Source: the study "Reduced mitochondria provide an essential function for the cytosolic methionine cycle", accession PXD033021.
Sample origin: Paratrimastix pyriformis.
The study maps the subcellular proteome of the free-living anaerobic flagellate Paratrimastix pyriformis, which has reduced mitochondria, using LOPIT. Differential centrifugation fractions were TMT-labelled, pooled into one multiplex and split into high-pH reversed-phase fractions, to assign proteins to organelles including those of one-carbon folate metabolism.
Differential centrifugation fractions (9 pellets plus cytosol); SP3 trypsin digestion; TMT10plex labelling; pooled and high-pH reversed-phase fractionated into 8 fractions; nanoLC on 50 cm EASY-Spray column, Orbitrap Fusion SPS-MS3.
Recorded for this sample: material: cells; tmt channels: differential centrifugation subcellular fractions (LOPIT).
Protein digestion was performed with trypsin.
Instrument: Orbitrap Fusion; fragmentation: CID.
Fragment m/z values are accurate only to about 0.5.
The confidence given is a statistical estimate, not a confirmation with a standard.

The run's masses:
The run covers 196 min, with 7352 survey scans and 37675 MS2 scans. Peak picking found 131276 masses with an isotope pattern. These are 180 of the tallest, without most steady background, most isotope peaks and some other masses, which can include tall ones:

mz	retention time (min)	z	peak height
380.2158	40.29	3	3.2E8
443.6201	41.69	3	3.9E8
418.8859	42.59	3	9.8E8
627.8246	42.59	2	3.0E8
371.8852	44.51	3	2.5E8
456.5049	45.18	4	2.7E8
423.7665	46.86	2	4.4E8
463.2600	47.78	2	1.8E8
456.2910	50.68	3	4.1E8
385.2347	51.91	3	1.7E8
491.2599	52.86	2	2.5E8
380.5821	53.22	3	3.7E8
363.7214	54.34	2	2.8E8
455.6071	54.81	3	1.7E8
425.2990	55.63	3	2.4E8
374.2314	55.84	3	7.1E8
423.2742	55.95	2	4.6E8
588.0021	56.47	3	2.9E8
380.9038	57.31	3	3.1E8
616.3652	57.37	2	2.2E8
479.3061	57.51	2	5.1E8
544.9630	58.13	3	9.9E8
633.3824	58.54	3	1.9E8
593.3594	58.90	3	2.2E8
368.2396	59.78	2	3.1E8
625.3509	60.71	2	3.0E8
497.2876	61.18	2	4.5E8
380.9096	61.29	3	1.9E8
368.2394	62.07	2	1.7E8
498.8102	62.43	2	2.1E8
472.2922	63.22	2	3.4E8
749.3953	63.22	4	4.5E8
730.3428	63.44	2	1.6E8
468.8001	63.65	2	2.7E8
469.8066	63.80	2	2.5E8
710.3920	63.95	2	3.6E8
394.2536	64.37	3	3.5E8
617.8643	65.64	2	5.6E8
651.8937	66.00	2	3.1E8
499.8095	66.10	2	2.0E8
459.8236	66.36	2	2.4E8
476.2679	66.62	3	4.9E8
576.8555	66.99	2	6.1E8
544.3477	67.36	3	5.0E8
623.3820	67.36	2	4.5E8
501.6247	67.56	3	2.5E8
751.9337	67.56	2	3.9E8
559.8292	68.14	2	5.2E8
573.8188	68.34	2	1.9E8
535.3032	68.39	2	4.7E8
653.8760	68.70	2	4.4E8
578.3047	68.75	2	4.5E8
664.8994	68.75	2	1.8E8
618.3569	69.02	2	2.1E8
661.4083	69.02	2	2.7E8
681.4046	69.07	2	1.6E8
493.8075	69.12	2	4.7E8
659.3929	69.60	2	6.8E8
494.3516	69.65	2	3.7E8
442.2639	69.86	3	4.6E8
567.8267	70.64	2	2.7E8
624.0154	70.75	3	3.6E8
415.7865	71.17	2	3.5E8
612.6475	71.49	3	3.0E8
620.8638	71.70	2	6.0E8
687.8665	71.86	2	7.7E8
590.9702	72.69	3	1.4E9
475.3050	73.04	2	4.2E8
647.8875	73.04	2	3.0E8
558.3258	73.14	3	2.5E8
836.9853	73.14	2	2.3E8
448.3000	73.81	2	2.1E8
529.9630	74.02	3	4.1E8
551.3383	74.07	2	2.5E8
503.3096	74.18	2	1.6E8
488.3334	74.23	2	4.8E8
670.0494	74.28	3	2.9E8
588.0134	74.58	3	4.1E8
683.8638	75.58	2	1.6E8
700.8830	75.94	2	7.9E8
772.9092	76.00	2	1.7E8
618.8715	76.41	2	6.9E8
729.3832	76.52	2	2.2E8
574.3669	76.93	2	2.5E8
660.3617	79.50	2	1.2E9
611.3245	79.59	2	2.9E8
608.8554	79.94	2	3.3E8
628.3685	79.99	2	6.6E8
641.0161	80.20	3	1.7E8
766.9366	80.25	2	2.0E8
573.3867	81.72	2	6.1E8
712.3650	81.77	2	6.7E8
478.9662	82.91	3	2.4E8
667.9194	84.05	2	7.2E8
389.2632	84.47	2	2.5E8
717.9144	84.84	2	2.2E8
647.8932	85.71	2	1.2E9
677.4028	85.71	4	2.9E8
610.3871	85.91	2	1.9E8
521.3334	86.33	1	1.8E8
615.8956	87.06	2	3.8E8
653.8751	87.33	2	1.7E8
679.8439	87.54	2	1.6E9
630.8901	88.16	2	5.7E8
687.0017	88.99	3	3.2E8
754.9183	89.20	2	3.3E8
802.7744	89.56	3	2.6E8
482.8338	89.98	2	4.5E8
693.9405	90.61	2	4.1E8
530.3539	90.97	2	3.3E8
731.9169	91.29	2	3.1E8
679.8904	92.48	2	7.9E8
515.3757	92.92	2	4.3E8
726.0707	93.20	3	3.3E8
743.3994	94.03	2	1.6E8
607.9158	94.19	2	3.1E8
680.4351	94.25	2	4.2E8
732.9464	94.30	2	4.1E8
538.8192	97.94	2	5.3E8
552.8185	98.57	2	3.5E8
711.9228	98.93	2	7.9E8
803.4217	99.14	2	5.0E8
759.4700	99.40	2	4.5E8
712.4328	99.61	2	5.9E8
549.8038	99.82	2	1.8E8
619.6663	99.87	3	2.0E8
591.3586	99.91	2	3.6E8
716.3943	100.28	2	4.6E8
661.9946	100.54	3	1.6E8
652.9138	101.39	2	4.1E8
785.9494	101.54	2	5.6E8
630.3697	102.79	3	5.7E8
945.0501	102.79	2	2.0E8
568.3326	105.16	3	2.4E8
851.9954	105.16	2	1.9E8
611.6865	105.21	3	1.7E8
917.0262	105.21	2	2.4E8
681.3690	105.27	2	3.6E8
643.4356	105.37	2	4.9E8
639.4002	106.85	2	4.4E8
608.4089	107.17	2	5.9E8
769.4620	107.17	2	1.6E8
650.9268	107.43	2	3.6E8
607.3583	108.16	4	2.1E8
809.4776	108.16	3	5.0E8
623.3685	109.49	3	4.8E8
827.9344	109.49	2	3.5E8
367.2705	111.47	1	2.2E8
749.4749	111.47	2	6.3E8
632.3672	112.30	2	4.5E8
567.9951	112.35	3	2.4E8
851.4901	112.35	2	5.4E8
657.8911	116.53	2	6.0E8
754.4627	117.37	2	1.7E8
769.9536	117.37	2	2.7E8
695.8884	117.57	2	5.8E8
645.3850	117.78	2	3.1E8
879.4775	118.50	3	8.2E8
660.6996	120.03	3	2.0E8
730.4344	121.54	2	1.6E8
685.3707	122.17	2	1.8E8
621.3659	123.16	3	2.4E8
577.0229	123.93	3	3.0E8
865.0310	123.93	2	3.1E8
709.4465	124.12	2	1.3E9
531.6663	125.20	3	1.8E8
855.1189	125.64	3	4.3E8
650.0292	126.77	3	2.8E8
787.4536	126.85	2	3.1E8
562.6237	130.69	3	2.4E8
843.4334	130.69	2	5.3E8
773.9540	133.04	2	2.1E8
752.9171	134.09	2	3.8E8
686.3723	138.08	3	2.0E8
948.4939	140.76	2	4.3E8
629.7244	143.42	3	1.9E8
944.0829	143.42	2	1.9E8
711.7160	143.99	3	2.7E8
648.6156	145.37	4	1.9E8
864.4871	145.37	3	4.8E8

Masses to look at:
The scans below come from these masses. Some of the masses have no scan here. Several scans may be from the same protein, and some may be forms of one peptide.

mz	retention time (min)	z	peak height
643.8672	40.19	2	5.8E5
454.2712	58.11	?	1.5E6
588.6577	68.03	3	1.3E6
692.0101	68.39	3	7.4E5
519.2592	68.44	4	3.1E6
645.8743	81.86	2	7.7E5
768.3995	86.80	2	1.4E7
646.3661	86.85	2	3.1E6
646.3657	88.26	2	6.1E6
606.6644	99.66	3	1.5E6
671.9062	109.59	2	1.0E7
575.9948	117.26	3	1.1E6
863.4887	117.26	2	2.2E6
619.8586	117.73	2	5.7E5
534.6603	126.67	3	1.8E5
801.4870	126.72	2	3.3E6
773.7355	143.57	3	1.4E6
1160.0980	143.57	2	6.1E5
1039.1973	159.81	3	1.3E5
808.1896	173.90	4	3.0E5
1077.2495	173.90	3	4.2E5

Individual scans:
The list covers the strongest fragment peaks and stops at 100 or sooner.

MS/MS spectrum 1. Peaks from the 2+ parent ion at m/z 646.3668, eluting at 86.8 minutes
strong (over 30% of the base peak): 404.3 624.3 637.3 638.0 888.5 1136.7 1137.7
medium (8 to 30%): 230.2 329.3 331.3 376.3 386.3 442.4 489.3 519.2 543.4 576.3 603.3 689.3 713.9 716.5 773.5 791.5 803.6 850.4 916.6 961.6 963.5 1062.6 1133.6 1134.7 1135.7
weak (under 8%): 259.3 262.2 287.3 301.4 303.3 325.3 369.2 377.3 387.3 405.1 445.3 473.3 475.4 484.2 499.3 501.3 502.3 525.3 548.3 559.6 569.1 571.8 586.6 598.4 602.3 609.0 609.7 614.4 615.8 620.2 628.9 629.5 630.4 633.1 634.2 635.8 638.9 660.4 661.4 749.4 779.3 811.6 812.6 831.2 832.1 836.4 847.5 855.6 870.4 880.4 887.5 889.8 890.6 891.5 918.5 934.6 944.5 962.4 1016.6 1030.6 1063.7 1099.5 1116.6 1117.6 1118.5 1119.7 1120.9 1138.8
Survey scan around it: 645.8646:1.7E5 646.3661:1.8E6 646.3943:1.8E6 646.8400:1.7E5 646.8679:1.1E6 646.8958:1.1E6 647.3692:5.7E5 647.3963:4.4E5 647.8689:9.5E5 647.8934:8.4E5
Candidate: [+229.1629]-VLTVMN[+0.9840]QTR
Probability: 95%
Protein: Ribosomal protein L35 (PAPYR_811, A0ABQ8UV86)
Ion assignments: 259.3 = y2-NH3; 301.4 = a1; 329.3 = b1; 386.3 = y3-H2O; 404.3 = y3; 405.1 = y3 isotope; 442.4 = b2; 501.3 = y4-H2O; 519.2 = y4; 525.3 = b3-H2O; 543.4 = b3; 637.3 = p-H2O^2; 749.4 = y6; 773.5 = b5; 850.4 = y7; 888.5 = b6; 963.5 = y8; 1016.6 = b7; 1117.6 = b8; 1118.5 = b8 isotope

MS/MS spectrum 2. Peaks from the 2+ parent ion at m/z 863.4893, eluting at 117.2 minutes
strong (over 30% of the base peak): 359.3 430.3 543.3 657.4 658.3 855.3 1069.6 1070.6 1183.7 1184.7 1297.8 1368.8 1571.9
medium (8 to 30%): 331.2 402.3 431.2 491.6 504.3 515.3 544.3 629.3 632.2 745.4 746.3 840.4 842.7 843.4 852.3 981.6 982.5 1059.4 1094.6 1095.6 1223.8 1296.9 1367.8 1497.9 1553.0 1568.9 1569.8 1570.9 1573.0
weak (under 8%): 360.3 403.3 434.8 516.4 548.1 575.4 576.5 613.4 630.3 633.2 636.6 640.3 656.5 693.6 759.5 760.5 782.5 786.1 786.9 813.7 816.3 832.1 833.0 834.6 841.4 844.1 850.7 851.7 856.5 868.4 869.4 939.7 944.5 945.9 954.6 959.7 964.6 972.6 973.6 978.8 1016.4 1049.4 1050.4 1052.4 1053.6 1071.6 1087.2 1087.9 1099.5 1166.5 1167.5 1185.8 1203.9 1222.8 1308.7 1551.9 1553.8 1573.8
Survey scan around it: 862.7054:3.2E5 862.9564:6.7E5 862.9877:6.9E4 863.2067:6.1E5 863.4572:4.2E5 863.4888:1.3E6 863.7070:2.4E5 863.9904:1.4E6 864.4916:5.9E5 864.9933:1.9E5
Candidate: [+229.1629]-EAINPNLLQSLER
Probability: 99%
Protein: formate--tetrahydrofolate ligase (PAPYR_5307, A0ABQ8UMU2)
Ion assignments: 331.2 = a1; 359.3 = b1; 360.3 = b1 isotope; 402.3 = a2; 430.3 = b2; 431.2 = b2 isotope; 504.3 = y4; 515.3 = a3; 543.3 = b3; 544.3 = b3 isotope; 629.3 = a4; 632.2 = y5; 640.3 = b4-NH3; 657.4 = b4; 658.3 = b4 isotope; 745.4 = y6; 840.4 = y7-H2O or a6; 868.4 = b6; 954.6 = y8-H2O; 964.6 = b7-NH3; 972.6 = y8; 981.6 = b7; 982.5 = b7 isotope; 1069.6 = y9; 1094.6 = b8; 1183.7 = y10; 1222.8 = b9; 1296.9 = y11; 1367.8 = y12; 1551.9 = b12

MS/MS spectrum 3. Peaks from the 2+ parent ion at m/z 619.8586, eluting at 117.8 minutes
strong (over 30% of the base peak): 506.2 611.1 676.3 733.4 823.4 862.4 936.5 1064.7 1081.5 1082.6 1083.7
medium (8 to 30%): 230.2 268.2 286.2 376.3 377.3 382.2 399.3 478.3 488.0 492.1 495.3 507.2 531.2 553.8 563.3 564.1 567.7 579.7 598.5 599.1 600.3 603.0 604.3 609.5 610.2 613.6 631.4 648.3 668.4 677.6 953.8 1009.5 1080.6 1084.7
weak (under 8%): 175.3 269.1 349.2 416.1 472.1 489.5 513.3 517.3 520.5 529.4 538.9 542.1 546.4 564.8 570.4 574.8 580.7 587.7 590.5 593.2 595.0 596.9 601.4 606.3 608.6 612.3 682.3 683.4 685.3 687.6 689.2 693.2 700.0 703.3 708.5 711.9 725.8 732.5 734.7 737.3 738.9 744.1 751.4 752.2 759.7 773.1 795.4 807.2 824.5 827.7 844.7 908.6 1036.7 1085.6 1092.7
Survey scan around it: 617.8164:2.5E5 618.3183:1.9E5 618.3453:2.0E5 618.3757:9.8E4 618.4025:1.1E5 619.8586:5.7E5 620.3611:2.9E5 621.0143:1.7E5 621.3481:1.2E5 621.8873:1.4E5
Candidate: [+229.1629]-FEGLFLQR
Probability: 99%
Protein: Uncharacterized protein (PAPYR_2037, A0ABQ8USP7)
Ion assignments: 286.2 = y2-NH3; 349.2 = a1; 377.3 = b1; 399.3 = y3-NH3; 478.3 = a2; 506.2 = b2; 507.2 = b2 isotope; 563.3 = b3 or y4; 611.1 = p-H2O^2; 648.3 = a4; 676.3 = y5; 733.4 = y6; 795.4 = a5; 823.4 = b5; 824.5 = b5 isotope; 862.4 = y7; 936.5 = b6; 1064.7 = b7

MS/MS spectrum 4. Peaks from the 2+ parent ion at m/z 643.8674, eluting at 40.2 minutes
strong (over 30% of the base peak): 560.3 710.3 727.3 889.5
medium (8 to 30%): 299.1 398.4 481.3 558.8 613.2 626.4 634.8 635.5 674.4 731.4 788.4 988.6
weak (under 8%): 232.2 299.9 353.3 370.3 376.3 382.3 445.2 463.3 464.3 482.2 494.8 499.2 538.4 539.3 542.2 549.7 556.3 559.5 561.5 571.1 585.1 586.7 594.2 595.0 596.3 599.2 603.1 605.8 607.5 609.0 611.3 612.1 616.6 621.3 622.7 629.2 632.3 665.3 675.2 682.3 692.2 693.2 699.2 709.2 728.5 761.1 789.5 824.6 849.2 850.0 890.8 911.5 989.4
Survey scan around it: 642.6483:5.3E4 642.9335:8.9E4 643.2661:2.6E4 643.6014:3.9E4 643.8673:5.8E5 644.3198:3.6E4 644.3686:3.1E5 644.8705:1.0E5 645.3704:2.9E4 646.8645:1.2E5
Candidate: VAQVTGGNPSK[+229.1629]
Probability: 99%
Protein: Ribosomal protein L35 (PAPYR_811, A0ABQ8UV86)
Ion assignments: 299.1 = b3; 370.3 = a4; 376.3 = y1; 398.4 = b4; 463.3 = y2; 464.3 = y2 isotope; 481.3 = b5-H2O; 494.8 = y8^2; 499.2 = b5; 538.4 = b6-H2O; 556.3 = b6; 558.8 = y9^2; 560.3 = y3; 561.5 = y3 isotope; 596.3 = b7-NH3; 613.2 = b7; 634.8 = p-H2O^2; 674.4 = y4; 675.2 = y4 isotope; 710.3 = b8-NH3; 727.3 = b8; 728.5 = b8 isotope; 731.4 = y5; 788.4 = y6; 789.5 = y6 isotope; 889.5 = y7; 911.5 = b10; 988.6 = y8; 989.4 = y8 isotope

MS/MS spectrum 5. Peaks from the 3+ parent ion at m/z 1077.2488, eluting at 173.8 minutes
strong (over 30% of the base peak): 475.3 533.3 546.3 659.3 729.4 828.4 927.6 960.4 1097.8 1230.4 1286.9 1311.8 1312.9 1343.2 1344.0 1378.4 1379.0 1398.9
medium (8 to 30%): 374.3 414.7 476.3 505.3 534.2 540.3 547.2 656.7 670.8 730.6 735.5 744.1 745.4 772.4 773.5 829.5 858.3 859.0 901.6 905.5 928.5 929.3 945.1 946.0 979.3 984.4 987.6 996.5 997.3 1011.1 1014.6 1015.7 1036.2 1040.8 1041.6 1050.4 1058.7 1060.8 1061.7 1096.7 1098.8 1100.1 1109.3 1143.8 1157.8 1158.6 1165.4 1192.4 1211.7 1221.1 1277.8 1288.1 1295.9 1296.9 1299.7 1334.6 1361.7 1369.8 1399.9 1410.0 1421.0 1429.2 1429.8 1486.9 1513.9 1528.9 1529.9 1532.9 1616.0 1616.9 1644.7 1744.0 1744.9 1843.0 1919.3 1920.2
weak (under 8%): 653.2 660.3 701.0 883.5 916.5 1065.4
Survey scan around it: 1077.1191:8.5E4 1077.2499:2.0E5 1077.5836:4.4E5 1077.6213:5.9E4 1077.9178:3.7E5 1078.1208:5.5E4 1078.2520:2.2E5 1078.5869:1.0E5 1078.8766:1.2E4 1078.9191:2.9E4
Candidate: [+229.1629]-FGVPVVVGINQFETDSPAELELLATQAR
Probability: 99%
Protein: formate--tetrahydrofolate ligase (PAPYR_5307, A0ABQ8UMU2)
Ion assignments: 374.3 = y3; 475.3 = y4; 476.3 = y4 isotope; 505.3 = a3; 533.3 = b3; 534.2 = b3 isotope; 546.3 = y5; 547.2 = y5 isotope; 659.3 = y6; 660.3 = y6 isotope; 729.4 = b5; 772.4 = y7; 773.5 = y7 isotope; 828.4 = b6; 829.5 = b6 isotope; 859.0 = b14^2; 883.5 = y8-H2O; 901.6 = y8; 916.5 = b15^2; 927.6 = b7; 928.5 = b7 isotope; 946.0 = y17^2; 960.4 = b16^2; 996.5 = y9-H2O; 1014.6 = y9; 1015.7 = y9 isotope; 1097.8 = b9; 1098.8 = b9 isotope; 1165.4 = b20^2; 1211.7 = b10; 1311.8 = y12; 1312.9 = y12 isotope; 1343.2 = b23^2; 1378.4 = b24^2; 1398.9 = y26^2 or y13; 1429.2 = b25^2; 1486.9 = b12; 1513.9 = y14; 1616.0 = b13; 1616.9 = b13 isotope; 1744.0 = y16; 1744.9 = y16 isotope

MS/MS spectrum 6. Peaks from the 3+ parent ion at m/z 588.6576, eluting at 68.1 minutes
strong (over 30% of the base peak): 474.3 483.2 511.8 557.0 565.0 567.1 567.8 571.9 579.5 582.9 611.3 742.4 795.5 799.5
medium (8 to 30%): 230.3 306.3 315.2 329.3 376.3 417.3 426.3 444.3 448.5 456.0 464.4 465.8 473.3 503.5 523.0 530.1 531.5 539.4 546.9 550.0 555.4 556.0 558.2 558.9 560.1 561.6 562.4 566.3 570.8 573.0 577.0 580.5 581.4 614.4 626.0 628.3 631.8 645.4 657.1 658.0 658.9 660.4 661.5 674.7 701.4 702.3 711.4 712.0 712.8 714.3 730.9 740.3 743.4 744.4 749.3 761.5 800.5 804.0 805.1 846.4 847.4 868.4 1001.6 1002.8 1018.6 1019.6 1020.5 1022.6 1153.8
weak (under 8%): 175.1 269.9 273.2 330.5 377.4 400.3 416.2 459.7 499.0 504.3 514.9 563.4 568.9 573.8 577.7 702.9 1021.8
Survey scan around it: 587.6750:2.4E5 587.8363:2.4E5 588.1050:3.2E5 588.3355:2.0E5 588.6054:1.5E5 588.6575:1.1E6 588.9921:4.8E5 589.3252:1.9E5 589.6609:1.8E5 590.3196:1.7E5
Candidate: [+229.1629]-ITIGQGPQEHGLER
Probability: 99%
Protein: formate--tetrahydrofolate ligase (PAPYR_5307, A0ABQ8UMU2)
Ion assignments: 175.1 = y1; 306.3 = y5^2; 315.2 = a1; 416.2 = a2; 417.3 = y3; 444.3 = b2; 474.3 = y4; 483.2 = y8^2; 511.8 = y9^2; 582.9 = p-H2O^3; 611.3 = y5; 614.4 = b4; 711.4 = y13^2; 730.9 = b12^2; 740.3 = y6; 742.4 = b5; 743.4 = b5 isotope; 795.5 = b13^2; 799.5 = b6; 800.5 = b6 isotope; 868.4 = y7; 1022.6 = y9

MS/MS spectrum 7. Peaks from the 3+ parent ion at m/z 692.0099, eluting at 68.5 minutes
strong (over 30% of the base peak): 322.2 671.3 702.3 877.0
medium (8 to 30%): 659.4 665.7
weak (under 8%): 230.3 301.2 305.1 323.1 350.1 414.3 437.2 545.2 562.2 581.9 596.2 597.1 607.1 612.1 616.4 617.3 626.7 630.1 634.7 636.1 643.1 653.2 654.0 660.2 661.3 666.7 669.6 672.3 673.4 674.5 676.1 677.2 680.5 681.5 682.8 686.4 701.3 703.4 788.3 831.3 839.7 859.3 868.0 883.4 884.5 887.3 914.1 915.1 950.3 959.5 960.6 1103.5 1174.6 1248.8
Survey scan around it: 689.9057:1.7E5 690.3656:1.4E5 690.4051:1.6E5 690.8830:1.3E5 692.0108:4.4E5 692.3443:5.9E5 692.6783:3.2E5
Candidate: [+229.1629]-ALMAAC[+57.0215]TSRPDPHDFR
Probability: 99%
Protein: formate--tetrahydrofolate ligase (PAPYR_5307, A0ABQ8UMU2)
Ion assignments: 305.1 = y2-NH3; 322.2 = y2; 414.3 = b2; 545.2 = b3; 596.2 = b9^2; 616.4 = b4; 617.3 = b4 isotope; 659.4 = a5; 671.3 = y5; 672.3 = y5 isotope; 702.3 = b11^2; 868.0 = b14-H2O^2; 877.0 = b14^2

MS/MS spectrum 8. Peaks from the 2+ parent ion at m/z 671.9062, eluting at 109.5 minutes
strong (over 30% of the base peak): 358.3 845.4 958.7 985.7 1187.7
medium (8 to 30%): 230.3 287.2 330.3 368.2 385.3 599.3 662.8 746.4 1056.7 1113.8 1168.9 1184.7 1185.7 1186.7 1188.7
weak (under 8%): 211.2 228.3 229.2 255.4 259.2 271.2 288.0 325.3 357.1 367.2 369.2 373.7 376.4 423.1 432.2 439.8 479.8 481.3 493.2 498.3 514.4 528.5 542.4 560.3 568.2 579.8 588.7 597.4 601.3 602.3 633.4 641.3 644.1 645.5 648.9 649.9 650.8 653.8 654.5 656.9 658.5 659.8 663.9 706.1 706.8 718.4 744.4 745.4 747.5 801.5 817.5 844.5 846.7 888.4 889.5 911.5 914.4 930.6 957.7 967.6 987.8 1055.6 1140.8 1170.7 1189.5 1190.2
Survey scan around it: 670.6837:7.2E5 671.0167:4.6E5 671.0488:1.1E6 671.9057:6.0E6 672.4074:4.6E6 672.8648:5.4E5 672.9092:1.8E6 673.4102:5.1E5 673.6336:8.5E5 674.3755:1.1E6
Candidate: [+229.1629]-GAPSGFVLPIR
Probability: 99%
Protein: formate--tetrahydrofolate ligase (PAPYR_5307, A0ABQ8UMU2)
Ion assignments: 259.2 = a1; 287.2 = b1; 330.3 = a2; 358.3 = b2; 368.2 = y3-NH3; 369.2 = y3-NH3 isotope; 385.3 = y3; 481.3 = y4-NH3; 498.3 = y4; 542.4 = b4; 597.4 = y5; 599.3 = b5; 662.8 = p-H2O^2; 718.4 = a6; 744.4 = y6; 745.4 = y6 isotope; 746.4 = b6; 747.5 = b6 isotope; 801.5 = y7; 817.5 = a7; 845.4 = b7; 888.4 = y8; 889.5 = y8 isotope; 930.6 = a8; 958.7 = b8; 985.7 = y9; 1055.6 = b9; 1056.7 = y10; 1140.8 = a10; 1168.9 = b10

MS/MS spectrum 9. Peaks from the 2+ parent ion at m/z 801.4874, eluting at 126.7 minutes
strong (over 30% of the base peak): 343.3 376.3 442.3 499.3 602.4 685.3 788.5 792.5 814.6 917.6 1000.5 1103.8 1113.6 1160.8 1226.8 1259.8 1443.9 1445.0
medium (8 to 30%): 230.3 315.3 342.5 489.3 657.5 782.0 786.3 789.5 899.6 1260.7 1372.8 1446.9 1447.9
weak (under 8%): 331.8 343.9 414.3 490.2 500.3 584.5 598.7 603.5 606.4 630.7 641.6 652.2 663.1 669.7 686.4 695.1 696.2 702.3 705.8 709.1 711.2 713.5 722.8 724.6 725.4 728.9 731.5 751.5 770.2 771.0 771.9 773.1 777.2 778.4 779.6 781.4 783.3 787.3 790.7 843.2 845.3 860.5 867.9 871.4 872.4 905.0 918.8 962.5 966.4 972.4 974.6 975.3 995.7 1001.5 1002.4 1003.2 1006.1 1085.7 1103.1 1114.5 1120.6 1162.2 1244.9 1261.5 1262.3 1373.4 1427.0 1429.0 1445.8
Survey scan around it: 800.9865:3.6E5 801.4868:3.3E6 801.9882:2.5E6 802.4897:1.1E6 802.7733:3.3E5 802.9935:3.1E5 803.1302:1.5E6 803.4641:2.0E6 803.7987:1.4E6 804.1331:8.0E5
Candidate: [+229.1629]-IVGWEGEILK[+229.1629]
Probability: 99%
Protein: NAD-dependent protein deacetylase Sirt2 (PAPYR_2119, A0ABQ8UQV6)
Ion assignments: 315.3 = a1; 343.3 = b1; 376.3 = y1; 414.3 = a2; 442.3 = b2; 489.3 = y2; 490.2 = y2 isotope; 499.3 = b3; 500.3 = b3 isotope; 584.5 = y3-H2O; 602.4 = y3; 603.5 = y3 isotope; 657.5 = a4; 685.3 = b4; 686.4 = b4 isotope; 713.5 = y4-H2O; 731.5 = y4; 788.5 = y5; 789.5 = y5 isotope; 792.5 = p-H2O^2; 814.6 = b5; 871.4 = b6; 872.4 = b6 isotope; 899.6 = y6-H2O; 917.6 = y6; 918.8 = y6 isotope; 1000.5 = b7; 1001.5 = b7 isotope; 1103.8 = y7; 1113.6 = b8; 1114.5 = b8 isotope; 1160.8 = y8; 1226.8 = b9; 1259.8 = y9; 1260.7 = y9 isotope

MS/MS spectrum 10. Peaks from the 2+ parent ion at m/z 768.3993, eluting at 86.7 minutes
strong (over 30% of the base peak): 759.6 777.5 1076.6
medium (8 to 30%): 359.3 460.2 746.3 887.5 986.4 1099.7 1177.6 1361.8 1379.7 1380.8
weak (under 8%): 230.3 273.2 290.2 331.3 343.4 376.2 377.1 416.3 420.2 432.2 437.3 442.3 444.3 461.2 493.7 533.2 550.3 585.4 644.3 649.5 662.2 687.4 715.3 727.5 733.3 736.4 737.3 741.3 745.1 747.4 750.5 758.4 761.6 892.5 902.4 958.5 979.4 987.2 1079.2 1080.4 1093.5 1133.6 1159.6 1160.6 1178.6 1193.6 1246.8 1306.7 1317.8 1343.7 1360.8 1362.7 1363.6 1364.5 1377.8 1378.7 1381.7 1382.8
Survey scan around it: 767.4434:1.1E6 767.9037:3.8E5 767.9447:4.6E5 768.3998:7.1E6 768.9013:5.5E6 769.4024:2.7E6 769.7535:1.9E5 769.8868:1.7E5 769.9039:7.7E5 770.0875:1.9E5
Candidate: [+229.1629]-ETPSDQVLFDR
Probability: 99%
Protein: formate--tetrahydrofolate ligase (PAPYR_5307, A0ABQ8UMU2)
Ion assignments: 290.2 = y2; 331.3 = a1; 359.3 = b1; 420.2 = y3-NH3; 432.2 = a2; 437.3 = y3; 442.3 = b2-H2O; 460.2 = b2; 461.2 = b2 isotope; 550.3 = y4; 644.3 = b4; 741.3 = b5-H2O; 759.6 = p-H2O^2; 777.5 = y6; 887.5 = b6; 892.5 = y7; 986.4 = b7; 1076.6 = y9; 1099.7 = b8; 1159.6 = y10-H2O; 1177.6 = y10; 1178.6 = y10 isotope; 1246.8 = b9; 1361.8 = b10; 1362.7 = b10 isotope

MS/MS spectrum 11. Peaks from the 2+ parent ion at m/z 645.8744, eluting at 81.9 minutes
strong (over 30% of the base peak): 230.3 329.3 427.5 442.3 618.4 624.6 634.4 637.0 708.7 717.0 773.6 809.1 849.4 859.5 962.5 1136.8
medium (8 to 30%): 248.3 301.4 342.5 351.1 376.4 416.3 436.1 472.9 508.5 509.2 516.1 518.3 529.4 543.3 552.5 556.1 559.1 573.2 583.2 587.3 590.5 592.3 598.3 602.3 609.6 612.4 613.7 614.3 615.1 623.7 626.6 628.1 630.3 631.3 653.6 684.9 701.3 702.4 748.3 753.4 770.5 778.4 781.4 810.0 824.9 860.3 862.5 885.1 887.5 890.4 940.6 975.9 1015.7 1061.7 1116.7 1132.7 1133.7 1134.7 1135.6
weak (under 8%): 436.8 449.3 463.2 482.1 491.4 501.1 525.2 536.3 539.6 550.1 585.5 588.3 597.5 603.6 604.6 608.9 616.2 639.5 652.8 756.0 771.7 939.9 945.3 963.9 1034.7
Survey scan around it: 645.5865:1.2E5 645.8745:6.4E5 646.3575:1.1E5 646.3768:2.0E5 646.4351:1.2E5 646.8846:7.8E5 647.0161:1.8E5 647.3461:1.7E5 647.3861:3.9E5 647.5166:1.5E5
Relative to scan 1, the neutral mass is about 0.98 Da lighter. The peaks in common include that scan's b1, b2, b3 and b5.
Candidate: [+229.1629]-VLTVMNQTR
Probability: 99%
Protein: Ribosomal protein L35 (PAPYR_811, A0ABQ8UV86)
Ion assignments: 301.4 = a1; 329.3 = b1; 442.3 = b2; 501.1 = y4-NH3; 518.3 = y4; 525.2 = b3-H2O; 543.3 = b3; 637.0 = p-H2O^2; 748.3 = y6; 773.6 = b5; 849.4 = y7; 887.5 = b6; 962.5 = y8; 1015.7 = b7; 1116.7 = b8

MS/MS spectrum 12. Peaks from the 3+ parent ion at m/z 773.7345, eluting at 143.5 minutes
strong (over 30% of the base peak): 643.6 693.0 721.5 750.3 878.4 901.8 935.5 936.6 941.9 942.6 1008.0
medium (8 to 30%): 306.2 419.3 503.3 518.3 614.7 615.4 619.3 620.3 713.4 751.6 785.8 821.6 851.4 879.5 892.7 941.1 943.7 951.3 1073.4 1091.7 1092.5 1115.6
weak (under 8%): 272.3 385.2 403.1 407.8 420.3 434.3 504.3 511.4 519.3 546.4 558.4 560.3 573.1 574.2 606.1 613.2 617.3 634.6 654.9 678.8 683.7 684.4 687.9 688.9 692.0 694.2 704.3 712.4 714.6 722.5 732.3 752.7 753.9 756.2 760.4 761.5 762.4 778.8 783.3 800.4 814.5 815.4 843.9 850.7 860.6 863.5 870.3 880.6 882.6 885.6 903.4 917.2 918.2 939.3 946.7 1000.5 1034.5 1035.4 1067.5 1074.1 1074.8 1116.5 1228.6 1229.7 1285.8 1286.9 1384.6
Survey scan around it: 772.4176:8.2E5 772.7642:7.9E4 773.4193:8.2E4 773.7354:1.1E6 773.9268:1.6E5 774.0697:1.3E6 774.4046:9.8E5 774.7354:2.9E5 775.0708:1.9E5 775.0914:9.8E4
Candidate: [+229.1629]-SGEPLTADDLGVGGAMTVLMR
Probability: 99%
Protein: formate--tetrahydrofolate ligase (PAPYR_5307, A0ABQ8UMU2)
Ion assignments: 306.2 = y2; 419.3 = y3; 420.3 = y3 isotope; 503.3 = b3; 504.3 = b3 isotope; 518.3 = y4; 519.3 = y4 isotope; 546.4 = y11^2; 614.7 = b10^2; 619.3 = y5; 620.3 = y5 isotope; 643.6 = b11^2; 693.0 = b12^2; 713.4 = b5; 721.5 = b13^2; 732.3 = y6-H2O; 750.3 = y6; 785.8 = b15^2; 814.5 = b6; 878.4 = y8; 879.5 = y8 isotope; 885.6 = b7; 901.8 = b17^2; 935.5 = y9; 941.9 = b18-H2O^2; 951.3 = b18^2; 1000.5 = b8; 1008.0 = b19^2; 1034.5 = y10; 1073.4 = b20^2; 1091.7 = y11; 1115.6 = b9; 1116.5 = b9 isotope; 1228.6 = b10; 1229.7 = b10 isotope; 1384.6 = b12

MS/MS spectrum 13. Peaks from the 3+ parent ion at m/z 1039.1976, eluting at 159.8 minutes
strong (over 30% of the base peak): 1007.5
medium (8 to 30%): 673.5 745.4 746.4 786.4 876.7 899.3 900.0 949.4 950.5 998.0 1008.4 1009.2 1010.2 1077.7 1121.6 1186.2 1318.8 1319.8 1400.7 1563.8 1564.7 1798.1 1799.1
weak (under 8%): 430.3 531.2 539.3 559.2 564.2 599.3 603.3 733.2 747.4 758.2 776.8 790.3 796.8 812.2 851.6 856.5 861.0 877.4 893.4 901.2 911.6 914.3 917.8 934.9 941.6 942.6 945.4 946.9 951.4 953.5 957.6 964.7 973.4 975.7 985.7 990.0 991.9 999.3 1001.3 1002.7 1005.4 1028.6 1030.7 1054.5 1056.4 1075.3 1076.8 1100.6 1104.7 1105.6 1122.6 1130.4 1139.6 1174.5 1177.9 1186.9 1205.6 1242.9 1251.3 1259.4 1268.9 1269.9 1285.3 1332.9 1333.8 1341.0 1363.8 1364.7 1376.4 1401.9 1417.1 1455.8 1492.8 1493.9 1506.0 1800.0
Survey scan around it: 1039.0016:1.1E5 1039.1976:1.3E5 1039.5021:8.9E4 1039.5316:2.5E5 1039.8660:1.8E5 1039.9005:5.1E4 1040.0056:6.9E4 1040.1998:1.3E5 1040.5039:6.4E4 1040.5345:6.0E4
Candidate: [+229.1629]-SPTTGLYQQLPHAEELLFDFNYFR
Probability: 99%
Protein: NAD-dependent protein deacetylase Sirt2 (PAPYR_2119, A0ABQ8UQV6)
Ion assignments: 599.3 = y4; 673.5 = b5; 746.4 = y5; 747.4 = y5 isotope; 786.4 = b6; 899.3 = y14^2; 941.6 = b15^2; 949.4 = b7; 998.0 = b16^2; 1077.7 = b8; 1121.6 = y8; 1122.6 = y8 isotope; 1205.6 = b9; 1259.4 = b20^2; 1318.8 = b10; 1319.8 = b10 isotope; 1363.8 = y10; 1364.7 = y10 isotope; 1400.7 = y23^2; 1492.8 = y11; 1493.9 = y11 isotope; 1563.8 = y12; 1564.7 = y12 isotope; 1798.1 = y14

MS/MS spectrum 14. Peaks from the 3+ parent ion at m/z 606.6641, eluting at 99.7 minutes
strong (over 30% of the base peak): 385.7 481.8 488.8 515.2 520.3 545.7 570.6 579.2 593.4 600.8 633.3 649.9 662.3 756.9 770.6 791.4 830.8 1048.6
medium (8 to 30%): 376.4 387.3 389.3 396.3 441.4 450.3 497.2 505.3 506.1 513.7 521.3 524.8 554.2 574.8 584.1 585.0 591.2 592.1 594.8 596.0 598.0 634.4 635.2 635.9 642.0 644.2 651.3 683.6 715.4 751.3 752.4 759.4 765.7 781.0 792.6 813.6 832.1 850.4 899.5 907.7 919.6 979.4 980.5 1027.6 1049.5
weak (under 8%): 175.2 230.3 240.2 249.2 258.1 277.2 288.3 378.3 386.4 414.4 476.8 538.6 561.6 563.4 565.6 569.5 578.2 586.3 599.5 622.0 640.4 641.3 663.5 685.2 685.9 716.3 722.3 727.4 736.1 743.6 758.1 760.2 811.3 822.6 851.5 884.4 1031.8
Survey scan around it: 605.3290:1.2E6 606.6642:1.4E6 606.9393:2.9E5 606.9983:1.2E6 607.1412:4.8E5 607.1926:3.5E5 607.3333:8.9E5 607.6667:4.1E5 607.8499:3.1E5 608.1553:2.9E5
Candidate: [+229.1629]-ALTFEQEHLMTLR
Probability: 99%
Protein: Ribosomal protein L35 (PAPYR_811, A0ABQ8UV86)
Ion assignments: 175.2 = y1; 288.3 = y2; 385.7 = y6^2; 389.3 = y3; 396.3 = b2-H2O or b5^2; 414.4 = b2; 450.3 = y7^2; 515.2 = b3; 520.3 = y4; 521.3 = y4 isotope; 524.8 = b7^2; 579.2 = y9^2; 593.4 = b8^2; 600.8 = p-H2O^3; 633.3 = y5; 634.4 = y5 isotope; 649.9 = b9^2; 662.3 = b4; 663.5 = b4 isotope; 715.4 = b10^2; 759.4 = y12^2; 770.6 = y6; 791.4 = b5; 792.6 = b5 isotope; 813.6 = b12-H2O^2; 822.6 = b12^2; 899.5 = y7; 919.6 = b6; 1027.6 = y8; 1048.6 = b7; 1049.5 = b7 isotope

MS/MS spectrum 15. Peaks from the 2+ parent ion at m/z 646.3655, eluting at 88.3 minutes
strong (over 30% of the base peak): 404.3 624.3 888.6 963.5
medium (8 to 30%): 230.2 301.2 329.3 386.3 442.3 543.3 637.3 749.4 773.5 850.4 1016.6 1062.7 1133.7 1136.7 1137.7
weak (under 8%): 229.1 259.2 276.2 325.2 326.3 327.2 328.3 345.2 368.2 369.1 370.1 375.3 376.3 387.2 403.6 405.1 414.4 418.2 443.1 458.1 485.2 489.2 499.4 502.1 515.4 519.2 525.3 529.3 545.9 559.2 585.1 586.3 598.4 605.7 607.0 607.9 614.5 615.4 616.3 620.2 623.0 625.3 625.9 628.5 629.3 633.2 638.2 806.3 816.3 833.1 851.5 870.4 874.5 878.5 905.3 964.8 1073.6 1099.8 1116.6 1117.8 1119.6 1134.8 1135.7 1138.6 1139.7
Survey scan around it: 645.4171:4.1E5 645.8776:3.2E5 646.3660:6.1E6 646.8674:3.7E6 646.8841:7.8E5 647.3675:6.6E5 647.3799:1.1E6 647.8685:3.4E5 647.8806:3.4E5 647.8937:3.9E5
The same precursor as scan 1. Recurring here: that scan's b6, b7, b8, y3, y4, y6, y7 and y8.
Candidate: [+229.1629]-VLTVMN[+0.9840]QTR
Probability: 99%
Protein: Ribosomal protein L35 (PAPYR_811, A0ABQ8UV86)
Ion assignments: 259.2 = y2-NH3; 276.2 = y2; 301.2 = a1; 329.3 = b1; 386.3 = y3-H2O; 404.3 = y3; 405.1 = y3 isotope; 414.4 = a2; 442.3 = b2; 519.2 = y4; 525.3 = b3-H2O; 543.3 = b3; 614.5 = a4; 637.3 = p-H2O^2; 749.4 = y6; 773.5 = b5; 850.4 = y7; 851.5 = y7 isotope; 888.6 = b6; 963.5 = y8; 1016.6 = b7; 1117.8 = b8

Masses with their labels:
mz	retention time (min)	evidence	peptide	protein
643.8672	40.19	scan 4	VAQVTGGNPSK[+229.1629]	Ribosomal protein L35 (A0ABQ8UV86)
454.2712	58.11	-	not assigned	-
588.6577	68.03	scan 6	[+229.1629]-ITIGQGPQEHGLER	formate--tetrahydrofolate ligase (A0ABQ8UMU2)
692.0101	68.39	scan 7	[+229.1629]-ALMAAC[+57.0215]TSRPDPHDFR	formate--tetrahydrofolate ligase (A0ABQ8UMU2)
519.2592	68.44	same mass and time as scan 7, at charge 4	[+229.1629]-ALMAAC[+57.0215]TSRPDPHDFR	formate--tetrahydrofolate ligase (A0ABQ8UMU2)
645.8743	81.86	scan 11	[+229.1629]-VLTVMNQTR	Ribosomal protein L35 (A0ABQ8UV86)
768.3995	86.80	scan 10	[+229.1629]-ETPSDQVLFDR	formate--tetrahydrofolate ligase (A0ABQ8UMU2)
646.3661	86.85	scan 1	[+229.1629]-VLTVMN[+0.9840]QTR	Ribosomal protein L35 (A0ABQ8UV86)
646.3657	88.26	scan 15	[+229.1629]-VLTVMN[+0.9840]QTR	Ribosomal protein L35 (A0ABQ8UV86)
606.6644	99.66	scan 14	[+229.1629]-ALTFEQEHLMTLR	Ribosomal protein L35 (A0ABQ8UV86)
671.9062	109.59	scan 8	[+229.1629]-GAPSGFVLPIR	formate--tetrahydrofolate ligase (A0ABQ8UMU2)
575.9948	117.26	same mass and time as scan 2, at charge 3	[+229.1629]-EAINPNLLQSLER	formate--tetrahydrofolate ligase (A0ABQ8UMU2)
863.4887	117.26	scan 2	[+229.1629]-EAINPNLLQSLER	formate--tetrahydrofolate ligase (A0ABQ8UMU2)
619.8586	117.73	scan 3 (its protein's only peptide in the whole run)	[+229.1629]-FEGLFLQR	Uncharacterized protein (A0ABQ8USP7) (rests on one peptide)
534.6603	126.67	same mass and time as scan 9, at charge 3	[+229.1629]-IVGWEGEILK[+229.1629]	NAD-dependent protein deacetylase Sirt2 (A0ABQ8UQV6)
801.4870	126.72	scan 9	[+229.1629]-IVGWEGEILK[+229.1629]	NAD-dependent protein deacetylase Sirt2 (A0ABQ8UQV6)
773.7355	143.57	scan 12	[+229.1629]-SGEPLTADDLGVGGAMTVLMR	formate--tetrahydrofolate ligase (A0ABQ8UMU2)
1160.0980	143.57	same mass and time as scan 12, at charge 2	[+229.1629]-SGEPLTADDLGVGGAMTVLMR	formate--tetrahydrofolate ligase (A0ABQ8UMU2)
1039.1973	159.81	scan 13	[+229.1629]-SPTTGLYQQLPHAEELLFDFNYFR	NAD-dependent protein deacetylase Sirt2 (A0ABQ8UQV6)
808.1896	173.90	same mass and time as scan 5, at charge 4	[+229.1629]-FGVPVVVGINQFETDSPAELELLATQAR	formate--tetrahydrofolate ligase (A0ABQ8UMU2)
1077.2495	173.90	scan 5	[+229.1629]-FGVPVVVGINQFETDSPAELELLATQAR	formate--tetrahydrofolate ligase (A0ABQ8UMU2)

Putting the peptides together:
- Scans 1, 4, 11, 14 and 15: 3 peptides of Ribosomal protein L35 (PAPYR_811, A0ABQ8UV86). These scans cover residues 33-43, 57-65 and 94-106 of its 122 residues.
- Scans 2, 5, 6, 7, 8, 10 and 12: 7 peptides of formate--tetrahydrofolate ligase (PAPYR_5307, A0ABQ8UMU2). These scans cover residues 158-168, 234-247, 286-319, 448-475, 501-516 and 583-593 of its 639 residues.
- Scans 9 and 13: 2 peptides of NAD-dependent protein deacetylase Sirt2 (PAPYR_2119, A0ABQ8UQV6). These scans cover residues 58-81 and 295-304 of its 484 residues.